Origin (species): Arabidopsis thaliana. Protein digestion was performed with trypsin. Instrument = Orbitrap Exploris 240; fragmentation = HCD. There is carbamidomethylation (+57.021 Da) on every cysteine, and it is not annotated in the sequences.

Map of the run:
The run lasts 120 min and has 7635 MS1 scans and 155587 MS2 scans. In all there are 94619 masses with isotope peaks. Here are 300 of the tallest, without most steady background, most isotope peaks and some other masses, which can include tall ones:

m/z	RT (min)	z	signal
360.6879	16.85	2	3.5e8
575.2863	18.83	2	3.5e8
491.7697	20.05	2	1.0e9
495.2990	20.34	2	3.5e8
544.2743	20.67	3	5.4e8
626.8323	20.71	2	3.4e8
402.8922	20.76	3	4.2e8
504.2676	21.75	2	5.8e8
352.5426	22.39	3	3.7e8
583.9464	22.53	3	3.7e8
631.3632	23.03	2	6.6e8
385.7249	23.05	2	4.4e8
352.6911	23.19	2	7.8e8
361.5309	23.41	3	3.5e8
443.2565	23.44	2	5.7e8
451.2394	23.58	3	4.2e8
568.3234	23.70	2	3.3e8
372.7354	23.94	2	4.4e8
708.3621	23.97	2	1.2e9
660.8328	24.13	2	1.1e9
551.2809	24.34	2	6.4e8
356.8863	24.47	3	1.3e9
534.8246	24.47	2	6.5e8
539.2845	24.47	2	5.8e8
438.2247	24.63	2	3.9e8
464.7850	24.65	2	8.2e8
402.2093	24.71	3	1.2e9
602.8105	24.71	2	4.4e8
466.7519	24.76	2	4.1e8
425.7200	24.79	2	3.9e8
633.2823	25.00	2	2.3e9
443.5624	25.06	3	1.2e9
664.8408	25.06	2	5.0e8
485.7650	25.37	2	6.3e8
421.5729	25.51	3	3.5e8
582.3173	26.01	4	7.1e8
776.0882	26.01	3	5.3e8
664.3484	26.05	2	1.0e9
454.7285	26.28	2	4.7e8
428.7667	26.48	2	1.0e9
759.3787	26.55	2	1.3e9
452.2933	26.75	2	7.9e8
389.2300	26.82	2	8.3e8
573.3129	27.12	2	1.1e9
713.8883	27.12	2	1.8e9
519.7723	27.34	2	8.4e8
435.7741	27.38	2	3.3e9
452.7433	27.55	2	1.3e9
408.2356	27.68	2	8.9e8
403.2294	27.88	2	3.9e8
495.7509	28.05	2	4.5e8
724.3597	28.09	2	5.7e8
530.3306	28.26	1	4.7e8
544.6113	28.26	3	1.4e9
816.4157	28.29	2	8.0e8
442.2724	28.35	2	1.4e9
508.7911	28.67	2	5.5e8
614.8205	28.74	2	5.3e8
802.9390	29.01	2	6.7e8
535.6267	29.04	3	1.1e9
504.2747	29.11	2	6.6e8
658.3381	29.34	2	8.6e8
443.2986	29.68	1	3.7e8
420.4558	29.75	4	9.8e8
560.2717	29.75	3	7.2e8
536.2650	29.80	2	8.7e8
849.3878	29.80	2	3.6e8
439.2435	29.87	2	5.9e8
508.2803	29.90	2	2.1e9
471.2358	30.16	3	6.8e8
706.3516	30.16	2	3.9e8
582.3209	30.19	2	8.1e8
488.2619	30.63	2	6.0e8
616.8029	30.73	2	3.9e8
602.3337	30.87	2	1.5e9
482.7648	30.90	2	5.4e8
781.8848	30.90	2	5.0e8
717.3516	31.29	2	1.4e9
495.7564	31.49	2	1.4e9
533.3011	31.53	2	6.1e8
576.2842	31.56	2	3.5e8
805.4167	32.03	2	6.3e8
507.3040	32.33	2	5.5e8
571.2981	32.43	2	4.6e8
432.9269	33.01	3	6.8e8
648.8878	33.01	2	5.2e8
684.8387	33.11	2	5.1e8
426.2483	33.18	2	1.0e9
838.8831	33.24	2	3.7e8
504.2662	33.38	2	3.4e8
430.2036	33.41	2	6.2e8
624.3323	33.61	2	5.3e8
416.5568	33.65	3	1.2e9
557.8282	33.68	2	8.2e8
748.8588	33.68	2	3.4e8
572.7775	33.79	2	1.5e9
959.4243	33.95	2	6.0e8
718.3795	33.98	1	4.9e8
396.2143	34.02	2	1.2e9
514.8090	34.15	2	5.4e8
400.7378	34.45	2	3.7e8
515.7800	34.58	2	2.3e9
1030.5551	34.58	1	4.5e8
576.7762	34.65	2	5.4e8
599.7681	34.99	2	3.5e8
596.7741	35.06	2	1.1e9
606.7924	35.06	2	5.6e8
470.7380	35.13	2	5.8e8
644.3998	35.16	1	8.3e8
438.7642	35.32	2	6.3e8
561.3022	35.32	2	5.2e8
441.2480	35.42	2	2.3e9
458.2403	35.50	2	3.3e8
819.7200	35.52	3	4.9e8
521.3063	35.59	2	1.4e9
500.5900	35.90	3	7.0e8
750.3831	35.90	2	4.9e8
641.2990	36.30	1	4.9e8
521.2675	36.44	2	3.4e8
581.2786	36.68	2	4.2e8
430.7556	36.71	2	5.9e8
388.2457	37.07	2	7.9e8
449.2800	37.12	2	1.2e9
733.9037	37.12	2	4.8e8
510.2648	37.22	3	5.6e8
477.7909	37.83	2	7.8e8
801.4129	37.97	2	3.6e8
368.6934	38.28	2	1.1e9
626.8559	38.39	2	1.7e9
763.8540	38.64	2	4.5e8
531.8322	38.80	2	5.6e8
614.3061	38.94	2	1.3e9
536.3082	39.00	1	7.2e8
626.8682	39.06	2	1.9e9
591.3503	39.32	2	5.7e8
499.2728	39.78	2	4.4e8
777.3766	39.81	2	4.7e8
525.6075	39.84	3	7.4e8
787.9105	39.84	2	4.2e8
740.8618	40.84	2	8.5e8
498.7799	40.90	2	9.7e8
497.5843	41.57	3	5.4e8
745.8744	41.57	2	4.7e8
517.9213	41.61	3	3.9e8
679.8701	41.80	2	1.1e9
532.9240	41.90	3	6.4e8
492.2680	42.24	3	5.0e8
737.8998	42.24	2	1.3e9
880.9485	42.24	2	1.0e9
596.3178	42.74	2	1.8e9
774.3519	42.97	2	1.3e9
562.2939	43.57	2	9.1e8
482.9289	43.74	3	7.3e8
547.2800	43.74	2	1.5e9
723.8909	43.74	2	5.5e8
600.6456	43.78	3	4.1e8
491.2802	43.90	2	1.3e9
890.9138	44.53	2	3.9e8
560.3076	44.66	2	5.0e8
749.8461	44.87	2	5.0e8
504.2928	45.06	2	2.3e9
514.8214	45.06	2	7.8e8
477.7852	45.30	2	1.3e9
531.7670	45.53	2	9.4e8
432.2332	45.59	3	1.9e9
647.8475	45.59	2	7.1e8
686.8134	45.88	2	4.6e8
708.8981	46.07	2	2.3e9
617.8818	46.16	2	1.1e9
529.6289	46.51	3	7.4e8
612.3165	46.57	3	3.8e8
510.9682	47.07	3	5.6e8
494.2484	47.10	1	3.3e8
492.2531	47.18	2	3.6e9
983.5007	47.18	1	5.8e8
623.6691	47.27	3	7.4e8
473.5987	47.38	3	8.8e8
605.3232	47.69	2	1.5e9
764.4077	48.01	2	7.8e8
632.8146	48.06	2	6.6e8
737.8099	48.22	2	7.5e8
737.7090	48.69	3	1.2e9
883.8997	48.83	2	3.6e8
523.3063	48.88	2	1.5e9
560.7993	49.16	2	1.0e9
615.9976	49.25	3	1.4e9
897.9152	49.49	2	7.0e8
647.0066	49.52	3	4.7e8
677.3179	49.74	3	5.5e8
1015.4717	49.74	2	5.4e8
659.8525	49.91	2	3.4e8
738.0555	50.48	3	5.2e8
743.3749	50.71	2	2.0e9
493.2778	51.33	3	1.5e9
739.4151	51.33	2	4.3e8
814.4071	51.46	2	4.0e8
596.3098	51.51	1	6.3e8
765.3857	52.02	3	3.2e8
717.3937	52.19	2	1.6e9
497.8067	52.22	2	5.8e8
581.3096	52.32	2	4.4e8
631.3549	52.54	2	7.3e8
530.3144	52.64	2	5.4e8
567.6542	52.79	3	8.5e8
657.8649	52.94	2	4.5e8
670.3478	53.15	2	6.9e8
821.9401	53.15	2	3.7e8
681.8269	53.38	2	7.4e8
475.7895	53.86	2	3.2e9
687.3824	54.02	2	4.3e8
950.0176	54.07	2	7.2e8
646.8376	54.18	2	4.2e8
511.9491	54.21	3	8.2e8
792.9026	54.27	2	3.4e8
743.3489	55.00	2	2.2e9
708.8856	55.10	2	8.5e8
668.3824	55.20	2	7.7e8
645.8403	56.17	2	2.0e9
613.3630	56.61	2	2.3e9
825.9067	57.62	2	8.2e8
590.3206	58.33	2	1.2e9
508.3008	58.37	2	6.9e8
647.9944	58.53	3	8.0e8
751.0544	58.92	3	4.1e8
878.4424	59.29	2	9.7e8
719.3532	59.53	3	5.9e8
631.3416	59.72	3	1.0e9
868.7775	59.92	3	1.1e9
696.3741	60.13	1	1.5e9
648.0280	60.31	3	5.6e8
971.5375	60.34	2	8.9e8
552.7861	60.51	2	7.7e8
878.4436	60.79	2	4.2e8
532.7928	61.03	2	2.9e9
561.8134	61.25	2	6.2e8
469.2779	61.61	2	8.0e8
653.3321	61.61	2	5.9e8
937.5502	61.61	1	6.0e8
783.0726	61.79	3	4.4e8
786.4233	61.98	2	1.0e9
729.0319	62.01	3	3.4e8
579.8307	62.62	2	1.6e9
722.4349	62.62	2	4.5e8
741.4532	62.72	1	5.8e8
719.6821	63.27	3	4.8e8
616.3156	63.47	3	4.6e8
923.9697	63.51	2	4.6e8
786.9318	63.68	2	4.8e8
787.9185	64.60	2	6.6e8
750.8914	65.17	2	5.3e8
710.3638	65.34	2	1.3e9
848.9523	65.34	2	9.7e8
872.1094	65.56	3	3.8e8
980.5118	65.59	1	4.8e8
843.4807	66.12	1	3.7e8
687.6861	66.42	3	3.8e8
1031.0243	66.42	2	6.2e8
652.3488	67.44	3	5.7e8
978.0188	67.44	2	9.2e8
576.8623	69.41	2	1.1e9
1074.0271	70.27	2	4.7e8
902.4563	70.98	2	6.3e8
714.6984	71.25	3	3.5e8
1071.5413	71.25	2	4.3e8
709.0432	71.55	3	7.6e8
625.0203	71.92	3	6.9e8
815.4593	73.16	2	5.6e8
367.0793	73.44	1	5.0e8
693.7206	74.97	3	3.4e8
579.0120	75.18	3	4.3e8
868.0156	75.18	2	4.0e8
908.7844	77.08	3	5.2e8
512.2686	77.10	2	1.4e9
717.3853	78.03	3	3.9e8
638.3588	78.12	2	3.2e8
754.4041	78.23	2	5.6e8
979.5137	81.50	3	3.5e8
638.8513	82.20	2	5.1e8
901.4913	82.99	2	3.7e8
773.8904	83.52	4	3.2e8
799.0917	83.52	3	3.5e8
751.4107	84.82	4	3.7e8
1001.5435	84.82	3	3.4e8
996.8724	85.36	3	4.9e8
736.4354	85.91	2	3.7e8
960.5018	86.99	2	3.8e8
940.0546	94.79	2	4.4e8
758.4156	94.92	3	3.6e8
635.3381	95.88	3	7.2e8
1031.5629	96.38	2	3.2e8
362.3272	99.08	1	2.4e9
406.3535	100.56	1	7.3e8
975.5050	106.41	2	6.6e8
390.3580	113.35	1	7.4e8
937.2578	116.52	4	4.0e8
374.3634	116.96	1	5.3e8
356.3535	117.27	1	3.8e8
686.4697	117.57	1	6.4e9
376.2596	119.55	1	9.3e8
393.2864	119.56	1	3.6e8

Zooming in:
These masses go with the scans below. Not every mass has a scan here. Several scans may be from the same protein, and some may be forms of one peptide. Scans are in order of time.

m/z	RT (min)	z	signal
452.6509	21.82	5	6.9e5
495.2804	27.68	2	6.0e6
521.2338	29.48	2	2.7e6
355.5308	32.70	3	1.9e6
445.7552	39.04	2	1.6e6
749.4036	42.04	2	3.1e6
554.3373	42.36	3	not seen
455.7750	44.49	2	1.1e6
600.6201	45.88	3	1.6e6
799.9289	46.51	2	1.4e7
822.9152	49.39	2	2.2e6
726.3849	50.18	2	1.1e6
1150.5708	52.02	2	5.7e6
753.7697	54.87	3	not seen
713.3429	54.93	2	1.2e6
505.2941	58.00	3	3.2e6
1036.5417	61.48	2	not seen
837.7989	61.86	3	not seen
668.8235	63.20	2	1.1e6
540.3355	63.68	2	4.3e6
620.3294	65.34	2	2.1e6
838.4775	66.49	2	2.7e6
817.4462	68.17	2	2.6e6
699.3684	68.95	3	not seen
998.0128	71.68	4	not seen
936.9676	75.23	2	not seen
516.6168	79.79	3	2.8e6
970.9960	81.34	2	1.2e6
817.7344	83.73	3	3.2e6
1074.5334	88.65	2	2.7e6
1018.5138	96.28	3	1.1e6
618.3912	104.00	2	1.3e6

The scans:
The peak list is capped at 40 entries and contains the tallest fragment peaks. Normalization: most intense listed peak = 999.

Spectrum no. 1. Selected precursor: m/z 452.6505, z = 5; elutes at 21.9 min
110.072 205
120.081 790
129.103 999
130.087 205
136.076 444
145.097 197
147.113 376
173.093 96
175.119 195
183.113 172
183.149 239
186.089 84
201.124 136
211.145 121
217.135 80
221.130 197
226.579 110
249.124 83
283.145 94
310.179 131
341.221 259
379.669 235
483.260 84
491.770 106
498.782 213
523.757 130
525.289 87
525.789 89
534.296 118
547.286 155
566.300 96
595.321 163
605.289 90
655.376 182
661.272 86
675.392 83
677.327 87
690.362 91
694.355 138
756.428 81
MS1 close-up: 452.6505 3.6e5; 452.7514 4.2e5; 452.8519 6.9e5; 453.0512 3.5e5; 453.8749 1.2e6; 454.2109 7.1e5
Interpretation: KFSKPYVDQVATATKPHVDK
ID confidence: fairly high
From: Uncharacterized protein (C24_LOCUS8676, A0A5S9X107)
Peak labels: 147.113 is y1 +K | 595.321 is y5 | 498.782 is y9^2 | 534.296 is y10^2 +A | 483.260 is b8^2 | 547.286 is b9^2 +Q | 129.103 is y1-H2O | 130.087 is y1-NH3 | 525.289 is y10-H2O^2 | 525.789 is y10-NH3^2 | 110.072 is imm H | 120.081 is imm F | 136.076 is imm Y

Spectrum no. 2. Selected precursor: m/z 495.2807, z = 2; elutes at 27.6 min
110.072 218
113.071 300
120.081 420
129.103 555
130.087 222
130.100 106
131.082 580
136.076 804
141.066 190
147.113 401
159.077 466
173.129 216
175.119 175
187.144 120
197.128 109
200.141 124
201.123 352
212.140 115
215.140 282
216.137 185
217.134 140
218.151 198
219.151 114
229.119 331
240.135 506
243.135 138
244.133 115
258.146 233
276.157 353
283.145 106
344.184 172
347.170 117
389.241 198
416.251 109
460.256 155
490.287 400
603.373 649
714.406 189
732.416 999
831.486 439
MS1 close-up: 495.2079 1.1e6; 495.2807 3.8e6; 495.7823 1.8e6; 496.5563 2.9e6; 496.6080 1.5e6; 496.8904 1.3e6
Interpretation: GTVEITIEK
ID confidence: high
From: Peptidyl-prolyl cis-trans isomerase CYP37, chloroplastic (CYP37, P82869)
Peak labels: 147.113 is y1 +K | 276.157 is y2 +E | 389.241 is y3 +I | 490.287 is y4 +T | 603.373 is y5 +I | 732.416 is y6 +E | 831.486 is y7 +V | 159.077 is b2 +GT | 258.146 is b3 +V | 714.406 is b7 | 129.103 is y1-H2O | 130.087 is y1-NH3 | 141.066 is b2-H2O | 240.135 is b3-H2O | 131.082 is a2 | 173.129 is internal TV-CO | 187.144 is internal IT-CO | 197.128 is internal IT-H2O | 201.123 is internal TV | 215.140 is internal IT | 229.119 is internal VE | 243.135 is internal EI | 344.184 is internal EIT

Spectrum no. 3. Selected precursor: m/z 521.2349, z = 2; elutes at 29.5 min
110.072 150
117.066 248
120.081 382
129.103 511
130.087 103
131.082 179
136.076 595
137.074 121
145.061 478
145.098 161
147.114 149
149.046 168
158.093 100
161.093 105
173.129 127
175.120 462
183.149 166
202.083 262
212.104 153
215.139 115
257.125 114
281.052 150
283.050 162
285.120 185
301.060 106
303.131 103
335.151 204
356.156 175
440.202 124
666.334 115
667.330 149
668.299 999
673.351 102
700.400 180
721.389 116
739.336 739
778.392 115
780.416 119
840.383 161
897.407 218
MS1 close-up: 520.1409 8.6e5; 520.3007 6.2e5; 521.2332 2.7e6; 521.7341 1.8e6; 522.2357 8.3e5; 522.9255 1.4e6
Interpretation: SGGTAFWCR
ID confidence: high
From: AT1g18060/T10F20.23 (FBN-LIKE, Q9LM40)
Peak labels: 175.120 is y1 +R | 335.151 is y2 +C | 668.299 is y4 +FW | 739.336 is y5 +A | 840.383 is y6 +T | 897.407 is y7 +G | 145.061 is b2 +SG | 202.083 is b3 +G | 303.131 is b4 +T | 158.093 is y1-NH3 | 440.202 is y7-H2O^2 | 285.120 is b4-H2O | 356.156 is b5-H2O | 117.066 is a2 | 120.081 is imm F

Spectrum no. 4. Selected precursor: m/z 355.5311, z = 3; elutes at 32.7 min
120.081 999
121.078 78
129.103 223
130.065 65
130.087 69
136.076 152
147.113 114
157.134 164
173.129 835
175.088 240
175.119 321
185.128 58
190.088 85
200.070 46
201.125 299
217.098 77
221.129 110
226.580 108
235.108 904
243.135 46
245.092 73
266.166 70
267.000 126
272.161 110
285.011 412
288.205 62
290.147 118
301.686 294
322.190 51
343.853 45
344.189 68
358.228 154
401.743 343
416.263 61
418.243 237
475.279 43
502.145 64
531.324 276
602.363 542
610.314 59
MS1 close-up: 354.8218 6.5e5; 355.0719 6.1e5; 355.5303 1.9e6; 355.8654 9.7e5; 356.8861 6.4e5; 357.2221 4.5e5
Interpretation: DFSLALKDR
ID confidence: high
From: Oxygen-evolving enhancer protein 3-2, chloroplastic (PSBQ2, Q41932)
Peak labels: 175.119 is y1 +R | 290.147 is y2 +D | 418.243 is y3 +K | 531.324 is y4 +L | 266.166 is y4^2 | 602.363 is y5 +A | 301.686 is y5^2 | 358.228 is y6^2 +L | 401.743 is y7^2 +S | 475.279 is y8^2 +F | 245.092 is b2-H2O | 235.108 is a2 | 157.134 is internal LA-CO | 173.129 is internal SL-CO | 185.128 is internal LA | 201.125 is internal SL | 272.161 is internal SLA | 120.081 is imm F

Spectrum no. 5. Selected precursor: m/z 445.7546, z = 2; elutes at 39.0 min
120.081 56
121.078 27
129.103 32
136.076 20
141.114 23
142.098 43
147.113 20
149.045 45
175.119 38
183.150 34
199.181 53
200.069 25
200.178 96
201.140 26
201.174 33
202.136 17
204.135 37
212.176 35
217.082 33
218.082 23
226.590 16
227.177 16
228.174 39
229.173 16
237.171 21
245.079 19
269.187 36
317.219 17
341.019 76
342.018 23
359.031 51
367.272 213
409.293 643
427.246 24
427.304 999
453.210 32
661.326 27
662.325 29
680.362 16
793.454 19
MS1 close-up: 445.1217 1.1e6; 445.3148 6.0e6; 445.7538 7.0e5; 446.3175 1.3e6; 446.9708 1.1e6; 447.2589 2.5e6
Interpretation: PLEFSLGK
ID confidence: medium
From: AT1g18060/T10F20.23 (FBN-LIKE, Q9LM40), if the peptide is right
Peak labels: 147.113 is y1 +K | 204.135 is y2 +G | 317.219 is y3 +L | 680.362 is y6 +EFS | 793.454 is y7 +L | 129.103 is y1-H2O | 183.150 is a2 | 120.081 is imm F

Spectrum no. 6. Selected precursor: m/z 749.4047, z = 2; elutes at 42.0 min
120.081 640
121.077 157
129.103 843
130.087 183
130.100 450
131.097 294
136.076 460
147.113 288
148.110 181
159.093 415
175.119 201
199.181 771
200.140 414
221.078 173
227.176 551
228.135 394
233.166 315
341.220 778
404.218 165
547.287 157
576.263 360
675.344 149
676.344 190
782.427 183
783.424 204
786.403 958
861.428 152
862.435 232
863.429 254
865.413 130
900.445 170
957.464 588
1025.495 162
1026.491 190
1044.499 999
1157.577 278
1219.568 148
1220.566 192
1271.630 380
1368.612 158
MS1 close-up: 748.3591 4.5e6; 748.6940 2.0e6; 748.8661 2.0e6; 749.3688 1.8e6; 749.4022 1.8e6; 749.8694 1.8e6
Interpretation: ILNLSGNPIGDEGAK
ID confidence: high
From: T10O24.12 (Q9XIK2)
Peak labels: 147.113 is y1 +K | 404.218 is y4 +EGA | 576.263 is y6 +GD | 786.403 is y8 +PI | 900.445 is y9 +N | 957.464 is y10 +G | 1044.499 is y11 +S | 1157.577 is y12 +L | 1271.630 is y13 +N | 227.176 is b2 +IL | 341.220 is b3 +N | 129.103 is y1-H2O | 130.087 is y1-NH3 | 200.140 is y2-H2O | 1026.491 is y11-H2O | 199.181 is a2 | 228.135 is internal LN

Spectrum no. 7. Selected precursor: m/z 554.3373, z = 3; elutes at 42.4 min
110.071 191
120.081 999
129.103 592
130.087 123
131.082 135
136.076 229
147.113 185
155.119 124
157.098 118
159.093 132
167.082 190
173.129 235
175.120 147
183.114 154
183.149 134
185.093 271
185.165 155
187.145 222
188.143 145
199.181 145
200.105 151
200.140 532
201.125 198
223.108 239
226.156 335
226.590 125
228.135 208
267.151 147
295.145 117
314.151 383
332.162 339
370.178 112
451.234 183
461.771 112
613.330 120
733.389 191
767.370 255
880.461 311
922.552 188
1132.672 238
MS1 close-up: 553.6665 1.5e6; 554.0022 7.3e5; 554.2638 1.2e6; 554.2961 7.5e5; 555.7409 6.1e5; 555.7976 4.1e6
Interpretation: LSTPKPLPSDLLHLK isolated at M+2
ID confidence: medium
From: 1-aminocyclopropane-1-carboxylate oxidase homolog 3 (At1g06650, Q8H1S4), if the peptide is right
Peak labels: 147.113 is y1 +K | 922.552 is y8 | 461.771 is y8^2 | 1132.672 is y10 +PL | 201.125 is b2 +LS | 129.103 is y1-H2O | 130.087 is y1-NH3 | 183.114 is b2-H2O | 173.129 is a2 | 110.071 is imm H

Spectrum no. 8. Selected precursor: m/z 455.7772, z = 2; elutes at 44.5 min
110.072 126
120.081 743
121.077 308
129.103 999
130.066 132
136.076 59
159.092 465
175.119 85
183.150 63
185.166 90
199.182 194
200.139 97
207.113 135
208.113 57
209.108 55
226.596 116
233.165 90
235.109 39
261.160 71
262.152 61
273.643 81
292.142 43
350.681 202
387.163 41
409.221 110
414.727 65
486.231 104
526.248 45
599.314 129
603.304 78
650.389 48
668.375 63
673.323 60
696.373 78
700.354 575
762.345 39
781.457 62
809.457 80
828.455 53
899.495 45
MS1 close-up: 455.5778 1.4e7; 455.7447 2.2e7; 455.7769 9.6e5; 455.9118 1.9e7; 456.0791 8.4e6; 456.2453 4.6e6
Interpretation: FLIYLNK
ID confidence: fairly high
From: hypothetical protein (AT9943_LOCUS8433, A0A7G2EF98)
Peak labels: 261.160 is b2 +FL | 650.389 is b5 +IYL | 129.103 is y1-H2O | 233.165 is a2 | 120.081 is imm F | 136.076 is imm Y
Further peaks fit a co-eluting peptide: ILVDRDPIKTSFEEWAKPGHFSR, 6+, precursor 455.58. Ions: 175.119 is y1 | 262.152 is y2 | 409.221 is y3 | 603.304 is y5 | 700.354 is y6 | 809.457 is b7

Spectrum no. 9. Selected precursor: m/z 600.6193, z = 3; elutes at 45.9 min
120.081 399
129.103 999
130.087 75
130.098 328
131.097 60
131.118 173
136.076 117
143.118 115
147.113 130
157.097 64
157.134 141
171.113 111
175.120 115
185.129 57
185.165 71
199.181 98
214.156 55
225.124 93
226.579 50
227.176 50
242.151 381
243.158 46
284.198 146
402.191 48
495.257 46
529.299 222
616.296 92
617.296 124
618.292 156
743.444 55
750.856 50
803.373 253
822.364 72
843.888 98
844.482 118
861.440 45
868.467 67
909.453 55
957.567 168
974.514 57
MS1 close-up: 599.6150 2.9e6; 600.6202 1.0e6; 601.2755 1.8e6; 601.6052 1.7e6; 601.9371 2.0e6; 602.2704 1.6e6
Interpretation: LGEDFSELNKDFTER
ID confidence: fairly high
From: hypothetical protein (AT9943_LOCUS8433, A0A7G2EF98)
Peak labels: 175.120 is y1 +R | 909.453 is y7 | 750.856 is y12^2 | 843.888 is y14^2 +GE | 171.113 is b2 +LG | 143.118 is a2 | 120.081 is imm F

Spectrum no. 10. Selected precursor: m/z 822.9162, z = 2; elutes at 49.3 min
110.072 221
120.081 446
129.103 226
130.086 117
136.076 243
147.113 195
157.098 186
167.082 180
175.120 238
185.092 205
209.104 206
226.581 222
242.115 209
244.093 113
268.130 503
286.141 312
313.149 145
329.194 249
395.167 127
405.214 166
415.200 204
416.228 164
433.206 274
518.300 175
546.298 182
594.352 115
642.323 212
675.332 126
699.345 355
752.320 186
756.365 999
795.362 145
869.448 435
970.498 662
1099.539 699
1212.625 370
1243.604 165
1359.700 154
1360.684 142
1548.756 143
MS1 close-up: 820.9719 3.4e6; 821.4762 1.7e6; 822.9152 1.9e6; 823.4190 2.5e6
Interpretation: PSTFLETLGGPESPGR
ID confidence: high
From: AT1g18060/T10F20.23 (FBN-LIKE, Q9LM40)
Peak labels: 175.120 is y1 +R | 329.194 is y3 +PG | 416.228 is y4 +S | 642.323 is y6 +PE | 699.345 is y7 +G | 756.365 is y8 +G | 869.448 is y9 +L | 970.498 is y10 +T | 1099.539 is y11 +E | 1212.625 is y12 +L | 1359.700 is y13 +F | 185.092 is b2 +PS | 286.141 is b3 +T | 433.206 is b4 +F | 546.298 is b5 +L | 675.332 is b6 +E | 167.082 is b2-H2O | 268.130 is b3-H2O | 415.200 is b4-H2O | 157.098 is a2 | 405.214 is a4 | 518.300 is a5 | 242.115 is internal SPG | 120.081 is imm F

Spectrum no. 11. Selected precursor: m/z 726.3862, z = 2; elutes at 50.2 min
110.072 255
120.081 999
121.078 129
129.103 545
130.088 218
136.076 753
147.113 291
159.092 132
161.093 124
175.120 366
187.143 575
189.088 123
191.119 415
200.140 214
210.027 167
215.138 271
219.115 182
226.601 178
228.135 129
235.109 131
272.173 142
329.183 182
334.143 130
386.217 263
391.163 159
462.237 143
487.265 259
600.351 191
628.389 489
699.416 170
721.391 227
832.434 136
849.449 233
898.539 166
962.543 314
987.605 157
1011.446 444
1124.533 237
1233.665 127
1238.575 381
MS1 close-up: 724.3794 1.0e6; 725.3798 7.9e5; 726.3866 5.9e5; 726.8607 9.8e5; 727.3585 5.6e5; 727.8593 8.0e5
Interpretation: AFDGVLQSNIM[Oxidation]LK
ID confidence: high
From: T10O24.12 (Q9XIK2)
Peak labels: 147.113 is y1 +K | 721.391 is y6 | 849.449 is y7 +Q | 962.543 is y8 +L | 1233.665 is y11 +DGV | 219.115 is b2 +AF | 334.143 is b3 +D | 391.163 is b4 +G | 129.103 is y1-H2O | 130.088 is y1-NH3 | 832.434 is y7-NH3 | 898.539 is y8-CH4SO | 191.119 is a2 | 329.183 is internal LQS | 120.081 is imm F

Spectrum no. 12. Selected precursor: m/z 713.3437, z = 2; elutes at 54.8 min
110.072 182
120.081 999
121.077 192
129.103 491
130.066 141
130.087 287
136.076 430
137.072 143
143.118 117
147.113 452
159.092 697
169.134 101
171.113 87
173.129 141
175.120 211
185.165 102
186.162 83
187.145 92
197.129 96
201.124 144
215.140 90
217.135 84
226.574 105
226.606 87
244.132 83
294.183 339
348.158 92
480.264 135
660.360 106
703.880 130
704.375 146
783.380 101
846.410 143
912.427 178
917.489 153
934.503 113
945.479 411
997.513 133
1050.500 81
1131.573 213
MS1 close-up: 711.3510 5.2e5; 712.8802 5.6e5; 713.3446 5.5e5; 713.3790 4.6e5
Interpretation: VGDELEFDFAAGR
ID confidence: medium
Next best: FLDRNKM[Oxidation]EDNK - very low
From: Blue copper protein (BCB, Q07488), if the peptide is right
Peak labels for the first candidate: 175.120 is y1 +R | 783.380 is y7 | 912.427 is y8 +E | 129.103 is a2 | 244.132 is a3 | 120.081 is imm F

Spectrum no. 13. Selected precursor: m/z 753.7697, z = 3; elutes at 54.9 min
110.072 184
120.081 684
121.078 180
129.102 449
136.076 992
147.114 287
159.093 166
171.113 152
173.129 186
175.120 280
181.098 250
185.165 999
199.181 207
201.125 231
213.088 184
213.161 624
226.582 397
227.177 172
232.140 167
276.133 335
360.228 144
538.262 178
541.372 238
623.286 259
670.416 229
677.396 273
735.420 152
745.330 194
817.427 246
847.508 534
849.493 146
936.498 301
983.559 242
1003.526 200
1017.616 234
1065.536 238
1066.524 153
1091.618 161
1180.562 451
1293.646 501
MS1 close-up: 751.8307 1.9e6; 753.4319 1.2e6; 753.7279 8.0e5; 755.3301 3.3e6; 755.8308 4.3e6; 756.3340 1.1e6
Interpretation: KTVLVEPTTGNTGLGIAFVAAAK isolated at M+1
ID confidence: fairly high
From: S-sulfo-L-cysteine synthase (O-acetyl-L-serine-dependent), chloroplastic (CS26, O22682)
Peak labels: 147.114 is y1 +K | 360.228 is y4 +AAA | 677.396 is y7 +AFV | 847.508 is y9 +GI | 1017.616 is y11 +GL | 541.372 is b5 | 670.416 is b6 +E | 129.102 is y1-H2O | 201.125 is y2-NH3 | 120.081 is imm F

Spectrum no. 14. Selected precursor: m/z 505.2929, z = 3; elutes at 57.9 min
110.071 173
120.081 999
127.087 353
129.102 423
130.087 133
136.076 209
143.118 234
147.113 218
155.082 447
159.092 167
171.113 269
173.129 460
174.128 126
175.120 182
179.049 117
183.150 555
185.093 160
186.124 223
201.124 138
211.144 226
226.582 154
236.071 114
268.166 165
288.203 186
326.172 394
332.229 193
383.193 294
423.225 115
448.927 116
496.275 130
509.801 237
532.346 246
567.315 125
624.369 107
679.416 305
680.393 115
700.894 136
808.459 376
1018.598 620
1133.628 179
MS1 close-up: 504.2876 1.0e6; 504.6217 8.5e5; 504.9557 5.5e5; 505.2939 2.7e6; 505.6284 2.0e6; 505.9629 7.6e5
Interpretation: IGPLDPLEFSLGKK
ID confidence: high
From: AT1g18060/T10F20.23 (FBN-LIKE, Q9LM40)
Peak labels: 147.113 is y1 +K | 332.229 is y3 +GK | 532.346 is y5 +SL | 679.416 is y6 +F | 808.459 is y7 +E | 1018.598 is y9 +PL | 509.801 is y9^2 | 1133.628 is y10 +D | 567.315 is y10^2 | 700.894 is y13^2 +GPL | 171.113 is b2 +IG | 268.166 is b3 +P | 496.275 is b5 +LD | 129.102 is y1-H2O | 130.087 is y1-NH3 | 143.118 is a2 | 127.087 is internal GP-CO | 155.082 is internal GP | 173.129 is internal SL-CO | 183.150 is internal PL-CO | 186.124 is internal GK | 201.124 is internal SL | 211.144 is internal PL | 326.172 is internal PLD | 383.193 is internal GPLD | 423.225 is internal PLDP | 120.081 is imm F

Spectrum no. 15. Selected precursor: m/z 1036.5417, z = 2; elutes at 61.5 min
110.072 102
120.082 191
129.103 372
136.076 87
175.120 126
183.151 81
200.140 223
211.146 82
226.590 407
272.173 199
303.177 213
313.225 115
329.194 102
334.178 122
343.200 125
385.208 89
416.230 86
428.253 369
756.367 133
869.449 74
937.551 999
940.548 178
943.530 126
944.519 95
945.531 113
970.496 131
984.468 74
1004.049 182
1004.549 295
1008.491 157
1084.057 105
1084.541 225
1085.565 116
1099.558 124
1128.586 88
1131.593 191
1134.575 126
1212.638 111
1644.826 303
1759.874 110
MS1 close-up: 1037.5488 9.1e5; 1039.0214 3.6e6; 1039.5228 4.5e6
Compared with scan 10, this peptide measures about 427.25 Da heavier. Recurring here: that scan's y1, y3, y4, y8, y9, y10, y11 and y12.
Interpretation: AKIDPSTFLETLGGPESPGR
ID confidence: high
From: AT1g18060/T10F20.23 (FBN-LIKE, Q9LM40)
Peak labels: 175.120 is y1 +R | 329.194 is y3 +PG | 416.230 is y4 +S | 756.367 is y8 | 869.449 is y9 +L | 970.496 is y10 +T | 1099.558 is y11 +E | 1212.638 is y12 +L | 1644.826 is y16 | 1759.874 is y17 +D | 200.140 is b2 +AK | 313.225 is b3 +I | 428.253 is b4 +D | 1085.565 is b10-NH3 | 120.082 is imm F

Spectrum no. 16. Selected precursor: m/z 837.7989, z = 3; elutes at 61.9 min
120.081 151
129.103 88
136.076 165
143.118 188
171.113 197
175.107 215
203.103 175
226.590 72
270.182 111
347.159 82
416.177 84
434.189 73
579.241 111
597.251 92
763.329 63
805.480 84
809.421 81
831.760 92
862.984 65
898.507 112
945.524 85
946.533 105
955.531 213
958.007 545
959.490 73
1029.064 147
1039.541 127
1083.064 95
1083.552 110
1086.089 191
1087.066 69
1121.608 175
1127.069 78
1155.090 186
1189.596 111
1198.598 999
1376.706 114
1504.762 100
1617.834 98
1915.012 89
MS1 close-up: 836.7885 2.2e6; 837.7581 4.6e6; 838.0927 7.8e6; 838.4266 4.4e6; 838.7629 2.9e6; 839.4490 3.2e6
Interpretation: AVVANFNADQLLTERPQVSALVR
ID confidence: fairly high
From: Prohibitin-4, mitochondrial (PHB4, Q9LK25)
Peak labels: 805.480 is y14^2 | 862.984 is y15^2 +D | 898.507 is y16^2 +A | 955.531 is y17^2 +N | 1029.064 is y18^2 +F | 1086.089 is y19^2 +N | 1121.608 is y20^2 +A | 171.113 is b2 +AV | 270.182 is b3 +V | 946.533 is y17-H2O^2 | 143.118 is a2 | 120.081 is imm F

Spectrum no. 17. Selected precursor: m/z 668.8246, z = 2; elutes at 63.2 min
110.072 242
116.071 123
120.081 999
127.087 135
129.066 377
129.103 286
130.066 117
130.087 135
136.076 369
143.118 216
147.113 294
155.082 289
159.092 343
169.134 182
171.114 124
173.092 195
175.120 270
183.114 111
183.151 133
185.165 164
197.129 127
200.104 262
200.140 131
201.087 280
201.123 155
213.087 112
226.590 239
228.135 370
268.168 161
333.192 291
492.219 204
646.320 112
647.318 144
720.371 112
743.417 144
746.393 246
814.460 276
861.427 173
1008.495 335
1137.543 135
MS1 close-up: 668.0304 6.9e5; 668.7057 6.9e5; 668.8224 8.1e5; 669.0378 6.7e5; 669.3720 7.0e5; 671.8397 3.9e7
Interpretation: GAAEFDWNIWK
ID confidence: high
From: Outer envelope pore protein 21A, chloroplastic (OEP21A, Q6ID99)
Peak labels: 147.113 is y1 +K | 333.192 is y2 +W | 746.393 is y5 +WNI | 861.427 is y6 +D | 1008.495 is y7 +F | 1137.543 is y8 +E | 129.066 is b2 +GA | 200.104 is b3 +A | 129.103 is y1-H2O | 130.087 is y1-NH3 | 120.081 is imm F | 159.092 is imm W

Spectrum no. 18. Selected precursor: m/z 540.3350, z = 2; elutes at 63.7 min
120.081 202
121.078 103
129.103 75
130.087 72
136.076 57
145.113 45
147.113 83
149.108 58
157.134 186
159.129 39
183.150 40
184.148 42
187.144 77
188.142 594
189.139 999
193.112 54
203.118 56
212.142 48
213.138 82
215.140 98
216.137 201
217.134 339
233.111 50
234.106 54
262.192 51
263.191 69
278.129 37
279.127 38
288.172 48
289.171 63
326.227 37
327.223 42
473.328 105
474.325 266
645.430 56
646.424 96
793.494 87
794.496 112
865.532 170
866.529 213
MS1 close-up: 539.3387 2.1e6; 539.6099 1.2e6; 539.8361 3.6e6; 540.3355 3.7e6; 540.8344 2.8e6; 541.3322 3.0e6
Interpretation: KSAVTPHIVK
ID confidence: very low
Next best: TLALLGGGHIK - very low
From: Uncharacterized protein (C24_LOCUS8676, A0A5S9X107), if the peptide is right
Peak labels for the first candidate: 147.113 is y1 +K | 793.494 is y7 | 216.137 is b2 +KS | 129.103 is y1-H2O | 130.087 is y1-NH3 | 188.142 is a2

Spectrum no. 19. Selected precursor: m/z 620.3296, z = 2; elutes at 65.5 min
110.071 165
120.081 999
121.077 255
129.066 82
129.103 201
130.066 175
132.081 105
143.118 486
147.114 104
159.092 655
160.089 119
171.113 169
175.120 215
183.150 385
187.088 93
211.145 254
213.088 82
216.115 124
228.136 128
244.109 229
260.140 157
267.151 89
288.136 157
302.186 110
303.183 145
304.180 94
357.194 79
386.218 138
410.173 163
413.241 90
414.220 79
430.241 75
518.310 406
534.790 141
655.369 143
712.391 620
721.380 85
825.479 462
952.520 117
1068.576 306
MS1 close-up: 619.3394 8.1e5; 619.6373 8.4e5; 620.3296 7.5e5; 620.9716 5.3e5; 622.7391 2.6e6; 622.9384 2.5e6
Interpretation: TWMLIFTAEK
ID confidence: low
From: AT1g18060/T10F20.23 (FBN-LIKE, Q9LM40), if the peptide is right
Peak labels: 147.114 is y1 +K | 952.520 is y8 | 288.136 is b2 +TW | 129.103 is y1-H2O | 260.140 is a2 | 120.081 is imm F | 159.092 is imm W

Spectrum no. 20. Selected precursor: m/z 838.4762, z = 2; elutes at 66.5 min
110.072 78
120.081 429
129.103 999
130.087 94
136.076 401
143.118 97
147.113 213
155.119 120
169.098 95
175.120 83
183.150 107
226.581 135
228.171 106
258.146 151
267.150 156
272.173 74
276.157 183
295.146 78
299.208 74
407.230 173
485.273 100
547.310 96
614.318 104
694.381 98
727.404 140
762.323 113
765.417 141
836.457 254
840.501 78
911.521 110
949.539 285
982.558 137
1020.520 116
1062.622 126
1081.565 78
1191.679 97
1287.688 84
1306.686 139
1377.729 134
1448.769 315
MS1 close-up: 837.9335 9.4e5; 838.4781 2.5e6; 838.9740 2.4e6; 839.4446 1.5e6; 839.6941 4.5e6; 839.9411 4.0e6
Interpretation: KVAADEILAAFSAIEK
ID confidence: high
From: AT1g18060/T10F20.23 (FBN-LIKE, Q9LM40)
Peak labels: 147.113 is y1 +K | 276.157 is y2 +E | 547.310 is y5 +SAI | 694.381 is y6 +F | 765.417 is y7 +A | 836.457 is y8 +A | 949.539 is y9 +L | 1062.622 is y10 +I | 1306.686 is y12 +DE | 1377.729 is y13 +A | 1448.769 is y14 +A | 228.171 is b2 +KV | 299.208 is b3 +A | 485.273 is b5 +AD | 614.318 is b6 +E | 727.404 is b7 +I | 911.521 is b9 +LA | 982.558 is b10 +A | 1287.688 is b13 +FSA | 129.103 is y1-H2O | 130.087 is y1-NH3 | 258.146 is y2-H2O | 120.081 is imm F

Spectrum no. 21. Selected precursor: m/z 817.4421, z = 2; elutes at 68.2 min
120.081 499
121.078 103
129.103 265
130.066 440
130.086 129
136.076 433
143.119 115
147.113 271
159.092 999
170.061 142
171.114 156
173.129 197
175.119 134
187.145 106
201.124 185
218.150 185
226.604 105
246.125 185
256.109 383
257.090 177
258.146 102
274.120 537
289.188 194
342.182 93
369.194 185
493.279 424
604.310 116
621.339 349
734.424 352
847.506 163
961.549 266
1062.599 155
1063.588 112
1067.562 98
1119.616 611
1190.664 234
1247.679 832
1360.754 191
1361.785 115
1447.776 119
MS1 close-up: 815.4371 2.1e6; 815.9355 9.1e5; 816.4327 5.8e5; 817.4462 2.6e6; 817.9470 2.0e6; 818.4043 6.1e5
Interpretation: WSIGAGTNLLQGFAAK
ID confidence: high
From: T10O24.12 (Q9XIK2)
Peak labels: 147.113 is y1 +K | 218.150 is y2 +A | 289.188 is y3 +A | 493.279 is y5 +GF | 621.339 is y6 +Q | 734.424 is y7 +L | 847.506 is y8 +L | 961.549 is y9 +N | 1062.599 is y10 +T | 1119.616 is y11 +G | 1190.664 is y12 +A | 1247.679 is y13 +G | 1360.754 is y14 +I | 274.120 is b2 +WS | 129.103 is y1-H2O | 130.086 is y1-NH3 | 201.124 is y2-NH3 | 604.310 is y6-NH3 | 256.109 is b2-H2O | 369.194 is b3-H2O | 246.125 is a2 | 143.119 is internal IG-CO | 171.114 is internal IG | 258.146 is internal SIG | 120.081 is imm F | 159.092 is imm W

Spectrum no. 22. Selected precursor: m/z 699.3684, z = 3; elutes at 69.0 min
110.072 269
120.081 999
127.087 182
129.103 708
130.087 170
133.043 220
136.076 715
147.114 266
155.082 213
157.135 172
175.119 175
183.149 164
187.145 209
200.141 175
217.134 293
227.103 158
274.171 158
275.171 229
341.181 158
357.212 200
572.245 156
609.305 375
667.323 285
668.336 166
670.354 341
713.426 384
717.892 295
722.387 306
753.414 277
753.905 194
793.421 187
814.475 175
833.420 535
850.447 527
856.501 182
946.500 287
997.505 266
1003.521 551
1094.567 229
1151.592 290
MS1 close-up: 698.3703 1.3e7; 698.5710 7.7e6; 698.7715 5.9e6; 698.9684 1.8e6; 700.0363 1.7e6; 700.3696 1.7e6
Interpretation: RIENGVYLGPFGALTFEGR
ID confidence: fairly high
From: AT1g18060/T10F20.23 (FBN-LIKE, Q9LM40)
Peak labels: 175.119 is y1 +R | 609.305 is y5 | 722.387 is y6 +L | 793.421 is y7 +A | 850.447 is y8 +G | 997.505 is y9 +F | 1094.567 is y10 +P | 1151.592 is y11 +G | 833.420 is y8-NH3 | 127.087 is b2-NH3^2 | 155.082 is internal GP | 120.081 is imm F | 136.076 is imm Y

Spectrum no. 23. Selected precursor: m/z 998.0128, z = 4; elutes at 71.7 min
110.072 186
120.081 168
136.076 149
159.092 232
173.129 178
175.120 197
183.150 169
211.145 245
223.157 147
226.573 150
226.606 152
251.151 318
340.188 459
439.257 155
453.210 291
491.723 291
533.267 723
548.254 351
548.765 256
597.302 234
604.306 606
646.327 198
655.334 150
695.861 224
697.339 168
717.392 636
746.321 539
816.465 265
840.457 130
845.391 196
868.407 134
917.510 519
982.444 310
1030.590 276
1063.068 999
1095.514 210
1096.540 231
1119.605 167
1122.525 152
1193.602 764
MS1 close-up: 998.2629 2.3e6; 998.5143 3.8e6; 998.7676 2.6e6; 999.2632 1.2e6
Interpretation: unassigned

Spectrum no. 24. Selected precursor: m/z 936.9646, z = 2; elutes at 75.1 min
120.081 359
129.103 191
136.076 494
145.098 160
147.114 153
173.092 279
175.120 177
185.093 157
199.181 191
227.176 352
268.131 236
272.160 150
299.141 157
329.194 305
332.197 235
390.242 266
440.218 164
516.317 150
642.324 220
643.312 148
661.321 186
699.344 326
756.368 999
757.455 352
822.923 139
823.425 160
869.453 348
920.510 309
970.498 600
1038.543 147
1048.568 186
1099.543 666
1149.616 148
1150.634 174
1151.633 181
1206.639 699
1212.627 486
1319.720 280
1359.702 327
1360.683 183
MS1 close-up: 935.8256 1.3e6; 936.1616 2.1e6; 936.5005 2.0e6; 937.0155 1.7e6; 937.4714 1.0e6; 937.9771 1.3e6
Compared with scan 15, the neutral mass is about 199.15 Da lighter. The peaks in common include that scan's y1, y3, y8, y9, y10, y11 and y12.
Interpretation: IDPSTFLETLGGPESPGR
ID confidence: fairly high
From: AT1g18060/T10F20.23 (FBN-LIKE, Q9LM40)
Peak labels: 175.120 is y1 +R | 329.194 is y3 +PG | 642.324 is y6 +PES | 699.344 is y7 +G | 756.368 is y8 +G | 869.453 is y9 +L | 970.498 is y10 +T | 1099.543 is y11 +E | 1212.627 is y12 +L | 1359.702 is y13 +F | 822.923 is y16^2 +PST | 661.321 is b6 | 643.312 is b6-H2O | 185.093 is internal PS | 120.081 is imm F | 823.425 is y16^2 M+1
Further peaks fit a co-eluting peptide: TAVATDTILNQQGQNVICVYVAIGQK, 3+, precursor 935.49. Ions: 147.114 is y1 | 173.092 is b2 | 272.160 is b3 | 332.197 is y3 | 516.317 is y5 | 1150.634 is y10

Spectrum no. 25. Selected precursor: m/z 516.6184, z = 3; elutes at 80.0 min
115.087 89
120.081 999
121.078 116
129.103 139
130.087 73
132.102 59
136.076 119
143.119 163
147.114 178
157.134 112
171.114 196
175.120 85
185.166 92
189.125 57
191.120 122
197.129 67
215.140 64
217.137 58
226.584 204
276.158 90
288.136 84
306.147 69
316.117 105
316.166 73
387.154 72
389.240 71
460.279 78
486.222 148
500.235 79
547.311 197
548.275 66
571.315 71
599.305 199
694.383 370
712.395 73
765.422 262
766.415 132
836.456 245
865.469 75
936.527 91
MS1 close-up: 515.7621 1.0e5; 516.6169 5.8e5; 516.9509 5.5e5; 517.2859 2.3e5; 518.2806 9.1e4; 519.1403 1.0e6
Compared with scan 20, this peptide measures about 128.10 Da lighter. Shared peaks include that scan's y1, y2, y5, y6, y7 and y8. Moved by the same mass: scan 20's b6 to 486.222 (b5 here), b7 to 599.305 (b6 here).
Interpretation: VAADEILAAFSAIEK
ID confidence: high
From: AT1g18060/T10F20.23 (FBN-LIKE, Q9LM40)
Peak labels: 147.114 is y1 +K | 276.158 is y2 +E | 389.240 is y3 +I | 460.279 is y4 +A | 547.311 is y5 +S | 694.383 is y6 +F | 765.422 is y7 +A | 836.456 is y8 +A | 171.114 is b2 +VA | 486.222 is b5 +ADE | 599.305 is b6 +I | 712.395 is b7 +L | 129.103 is y1-H2O | 130.087 is y1-NH3 | 143.119 is a2 | 571.315 is a6 | 288.136 is internal AFS-H2O | 306.147 is internal AFS | 316.117 is internal ADE | 387.154 is internal AADE | 120.081 is imm F

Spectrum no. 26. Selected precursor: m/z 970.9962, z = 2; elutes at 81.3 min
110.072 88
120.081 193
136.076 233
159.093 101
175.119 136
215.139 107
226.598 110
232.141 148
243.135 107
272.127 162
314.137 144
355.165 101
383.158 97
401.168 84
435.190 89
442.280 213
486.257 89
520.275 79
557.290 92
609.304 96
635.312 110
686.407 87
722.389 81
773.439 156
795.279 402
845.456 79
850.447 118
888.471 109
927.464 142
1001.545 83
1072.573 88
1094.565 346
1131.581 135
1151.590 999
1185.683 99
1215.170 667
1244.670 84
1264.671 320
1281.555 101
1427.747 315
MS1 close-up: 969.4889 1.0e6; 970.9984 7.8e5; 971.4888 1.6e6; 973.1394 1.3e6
Compared with scan 22, the neutral mass is about 155.11 Da lighter. Shared peaks include scan 22's y1, y5, y6, y8, y10 and y11.
Interpretation: IEN[Deamidated]GVYLGPFGALTFEGR
ID confidence: fairly high
From: AT1g18060/T10F20.23 (FBN-LIKE, Q9LM40)
Peak labels: 175.119 is y1 +R | 232.141 is y2 +G | 609.304 is y5 +TFE | 722.389 is y6 +L | 850.447 is y8 +GA | 1094.565 is y10 +PF | 1151.590 is y11 +G | 1264.671 is y12 +L | 1427.747 is y13 +Y | 243.135 is b2 +IE | 927.464 is b9-NH3 | 215.139 is a2 | 272.127 is internal N[Deamidated]GV | 401.168 is internal EN[Deamidated]GV | 435.190 is internal N[Deamidated]GVY | 120.081 is imm F | 136.076 is imm Y

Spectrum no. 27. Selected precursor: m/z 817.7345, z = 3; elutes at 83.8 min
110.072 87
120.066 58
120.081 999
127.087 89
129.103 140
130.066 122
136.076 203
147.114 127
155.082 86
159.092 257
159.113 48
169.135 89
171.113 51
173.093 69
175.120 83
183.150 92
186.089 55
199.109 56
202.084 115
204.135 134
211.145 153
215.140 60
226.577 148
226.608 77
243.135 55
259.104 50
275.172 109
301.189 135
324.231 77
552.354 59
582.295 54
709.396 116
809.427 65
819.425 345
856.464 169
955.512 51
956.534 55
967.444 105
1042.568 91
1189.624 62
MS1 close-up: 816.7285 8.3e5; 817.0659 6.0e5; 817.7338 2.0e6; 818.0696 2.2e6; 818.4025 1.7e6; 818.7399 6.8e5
Interpretation: NSGLGGLSFDEGQFSVFGYTIAGK
ID confidence: fairly high
From: Peptidyl-prolyl cis-trans isomerase CYP37, chloroplastic (CYP37, P82869)
Peak labels: 147.114 is y1 +K | 204.135 is y2 +G | 275.172 is y3 +A | 709.396 is y7 | 856.464 is y8 +F | 955.512 is y9 +V | 1042.568 is y10 +S | 1189.624 is y11 +F | 202.084 is b2 +NS | 259.104 is b3 +G | 129.103 is y1-H2O | 582.295 is b7-NH3 | 171.113 is internal GL | 186.089 is internal GQ | 215.140 is internal TI | 120.081 is imm F | 136.076 is imm Y

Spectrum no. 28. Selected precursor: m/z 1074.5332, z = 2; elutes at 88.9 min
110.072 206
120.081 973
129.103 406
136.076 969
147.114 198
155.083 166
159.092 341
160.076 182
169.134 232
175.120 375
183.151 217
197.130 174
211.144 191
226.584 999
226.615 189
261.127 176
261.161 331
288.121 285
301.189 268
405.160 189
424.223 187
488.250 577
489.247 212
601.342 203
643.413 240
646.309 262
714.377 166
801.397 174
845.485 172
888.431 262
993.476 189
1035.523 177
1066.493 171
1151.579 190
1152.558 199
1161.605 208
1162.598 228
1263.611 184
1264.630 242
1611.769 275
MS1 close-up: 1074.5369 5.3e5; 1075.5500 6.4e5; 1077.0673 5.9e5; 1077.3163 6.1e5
Interpretation: FLYLSNFDLFSSPAANWR
ID confidence: fairly high
From: 1-aminocyclopropane-1-carboxylate oxidase homolog 3 (At1g06650, Q8H1S4)
Peak labels: 175.120 is y1 +R | 714.377 is y6 | 801.397 is y7 +S | 888.431 is y8 +S | 1263.611 is y11 +DLF | 1611.769 is y14 +SNF | 261.161 is b2 +FL | 424.223 is b3 +Y | 120.081 is imm F | 136.076 is imm Y | 159.092 is imm W

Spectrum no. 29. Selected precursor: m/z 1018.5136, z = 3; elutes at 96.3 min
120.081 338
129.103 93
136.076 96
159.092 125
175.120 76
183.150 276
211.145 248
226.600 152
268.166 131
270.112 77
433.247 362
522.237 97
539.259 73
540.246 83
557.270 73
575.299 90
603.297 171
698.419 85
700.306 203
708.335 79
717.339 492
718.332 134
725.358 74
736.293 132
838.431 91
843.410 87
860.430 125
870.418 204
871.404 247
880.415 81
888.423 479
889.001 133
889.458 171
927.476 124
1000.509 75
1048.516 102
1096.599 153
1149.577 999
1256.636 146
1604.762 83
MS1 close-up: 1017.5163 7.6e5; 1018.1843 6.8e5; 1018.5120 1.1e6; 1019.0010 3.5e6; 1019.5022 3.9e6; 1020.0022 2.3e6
Interpretation: no peptide assigned

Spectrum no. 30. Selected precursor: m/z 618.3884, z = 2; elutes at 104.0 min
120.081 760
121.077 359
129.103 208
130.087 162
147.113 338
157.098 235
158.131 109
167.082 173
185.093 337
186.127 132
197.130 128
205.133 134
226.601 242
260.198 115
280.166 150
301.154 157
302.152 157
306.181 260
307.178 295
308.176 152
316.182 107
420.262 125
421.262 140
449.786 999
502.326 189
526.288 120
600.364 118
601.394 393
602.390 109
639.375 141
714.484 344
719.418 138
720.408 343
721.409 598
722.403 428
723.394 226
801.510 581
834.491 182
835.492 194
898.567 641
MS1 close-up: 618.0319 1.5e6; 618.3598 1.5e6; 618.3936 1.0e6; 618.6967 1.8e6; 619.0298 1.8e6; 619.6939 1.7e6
Interpretation: [Gln->pyro-Glu]-QLLPSIVELLK
ID confidence: high
From: hypothetical protein (AT9943_LOCUS8433, A0A7G2EF98)
Peak labels: 147.113 is y1 +K | 260.198 is y2 +L | 502.326 is y4 +EL | 601.394 is y5 +V | 714.484 is y6 +I | 801.510 is y7 +S | 898.567 is y8 +P | 449.786 is y8^2 | 129.103 is y1-H2O | 130.087 is y1-NH3 | 197.130 is a2 | 526.288 is internal PSIVE | 639.375 is internal PSIVEL

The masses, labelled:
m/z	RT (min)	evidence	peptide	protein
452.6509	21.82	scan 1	KFSKPYVDQVATATKPHVDK	Uncharacterized protein (A0A5S9X107)
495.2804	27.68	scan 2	GTVEITIEK	CYP37
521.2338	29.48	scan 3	SGGTAFWCR	FBN-LIKE
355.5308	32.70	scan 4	DFSLALKDR	PSBQ2
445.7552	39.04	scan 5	PLEFSLGK (uncertain)	FBN-LIKE, if the peptide is right
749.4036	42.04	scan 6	ILNLSGNPIGDEGAK	T10O24.12 (Q9XIK2)
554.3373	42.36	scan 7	LSTPKPLPSDLLHLK isolated at M+2 (uncertain)	At1g06650, if the peptide is right
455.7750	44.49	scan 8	FLIYLNK	hypothetical protein (A0A7G2EF98)
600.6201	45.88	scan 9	LGEDFSELNKDFTER	hypothetical protein (A0A7G2EF98)
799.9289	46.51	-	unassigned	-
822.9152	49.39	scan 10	PSTFLETLGGPESPGR	FBN-LIKE
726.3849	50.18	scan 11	AFDGVLQSNIM[Oxidation]LK	T10O24.12 (Q9XIK2)
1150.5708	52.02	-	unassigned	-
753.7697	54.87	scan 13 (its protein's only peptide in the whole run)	KTVLVEPTTGNTGLGIAFVAAAK isolated at M+1	CS26 (rests on one peptide)
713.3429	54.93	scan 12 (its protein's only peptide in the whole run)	VGDELEFDFAAGR (uncertain)	BCB, if the peptide is right (rests on one peptide)
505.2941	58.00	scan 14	IGPLDPLEFSLGKK	FBN-LIKE
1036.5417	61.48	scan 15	AKIDPSTFLETLGGPESPGR	FBN-LIKE
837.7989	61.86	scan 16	AVVANFNADQLLTERPQVSALVR	PHB4
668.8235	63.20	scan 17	GAAEFDWNIWK	OEP21A
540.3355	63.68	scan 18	KSAVTPHIVK (only a guess)	Uncharacterized protein (A0A5S9X107), if the peptide is right
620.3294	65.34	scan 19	TWMLIFTAEK (uncertain)	FBN-LIKE, if the peptide is right
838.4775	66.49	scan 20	KVAADEILAAFSAIEK	FBN-LIKE
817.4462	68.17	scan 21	WSIGAGTNLLQGFAAK	T10O24.12 (Q9XIK2)
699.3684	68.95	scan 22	RIENGVYLGPFGALTFEGR	FBN-LIKE
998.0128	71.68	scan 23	unassigned	-
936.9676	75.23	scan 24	IDPSTFLETLGGPESPGR	FBN-LIKE
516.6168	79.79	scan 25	VAADEILAAFSAIEK	FBN-LIKE
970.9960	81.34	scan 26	IEN[Deamidated]GVYLGPFGALTFEGR	FBN-LIKE
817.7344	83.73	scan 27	NSGLGGLSFDEGQFSVFGYTIAGK	CYP37
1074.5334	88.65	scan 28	FLYLSNFDLFSSPAANWR	At1g06650
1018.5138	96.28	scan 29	unassigned	-
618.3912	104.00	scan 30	[Gln->pyro-Glu]-QLLPSIVELLK	hypothetical protein (A0A7G2EF98)

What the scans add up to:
- Scans 2 and 27: 2 peptides of Peptidyl-prolyl cis-trans isomerase CYP37, chloroplastic (CYP37, P82869). These scans cover residues 265-273 and 406-429 of its 466 residues.
- Scans 3, 10, 14, 15, 20, 22, 24, 25 and 26: 9 peptides of AT1g18060/T10F20.23 (FBN-LIKE, Q9LM40). These scans cover residues 66-101, 133-151, 170-183 and 212-220 of its 226 residues. Scans 5 and 19 may belong here too.
- Scans 6, 11 and 21: 3 peptides of T10O24.12 (Q9XIK2). These scans cover residues 139-154 and 218-245 of its 681 residues.
- Scans 8, 9 and 30: 3 peptides of hypothetical protein (AT9943_LOCUS8433, A0A7G2EF98). These scans cover residues 275-281, 316-326 and 378-392 of its 1652 residues.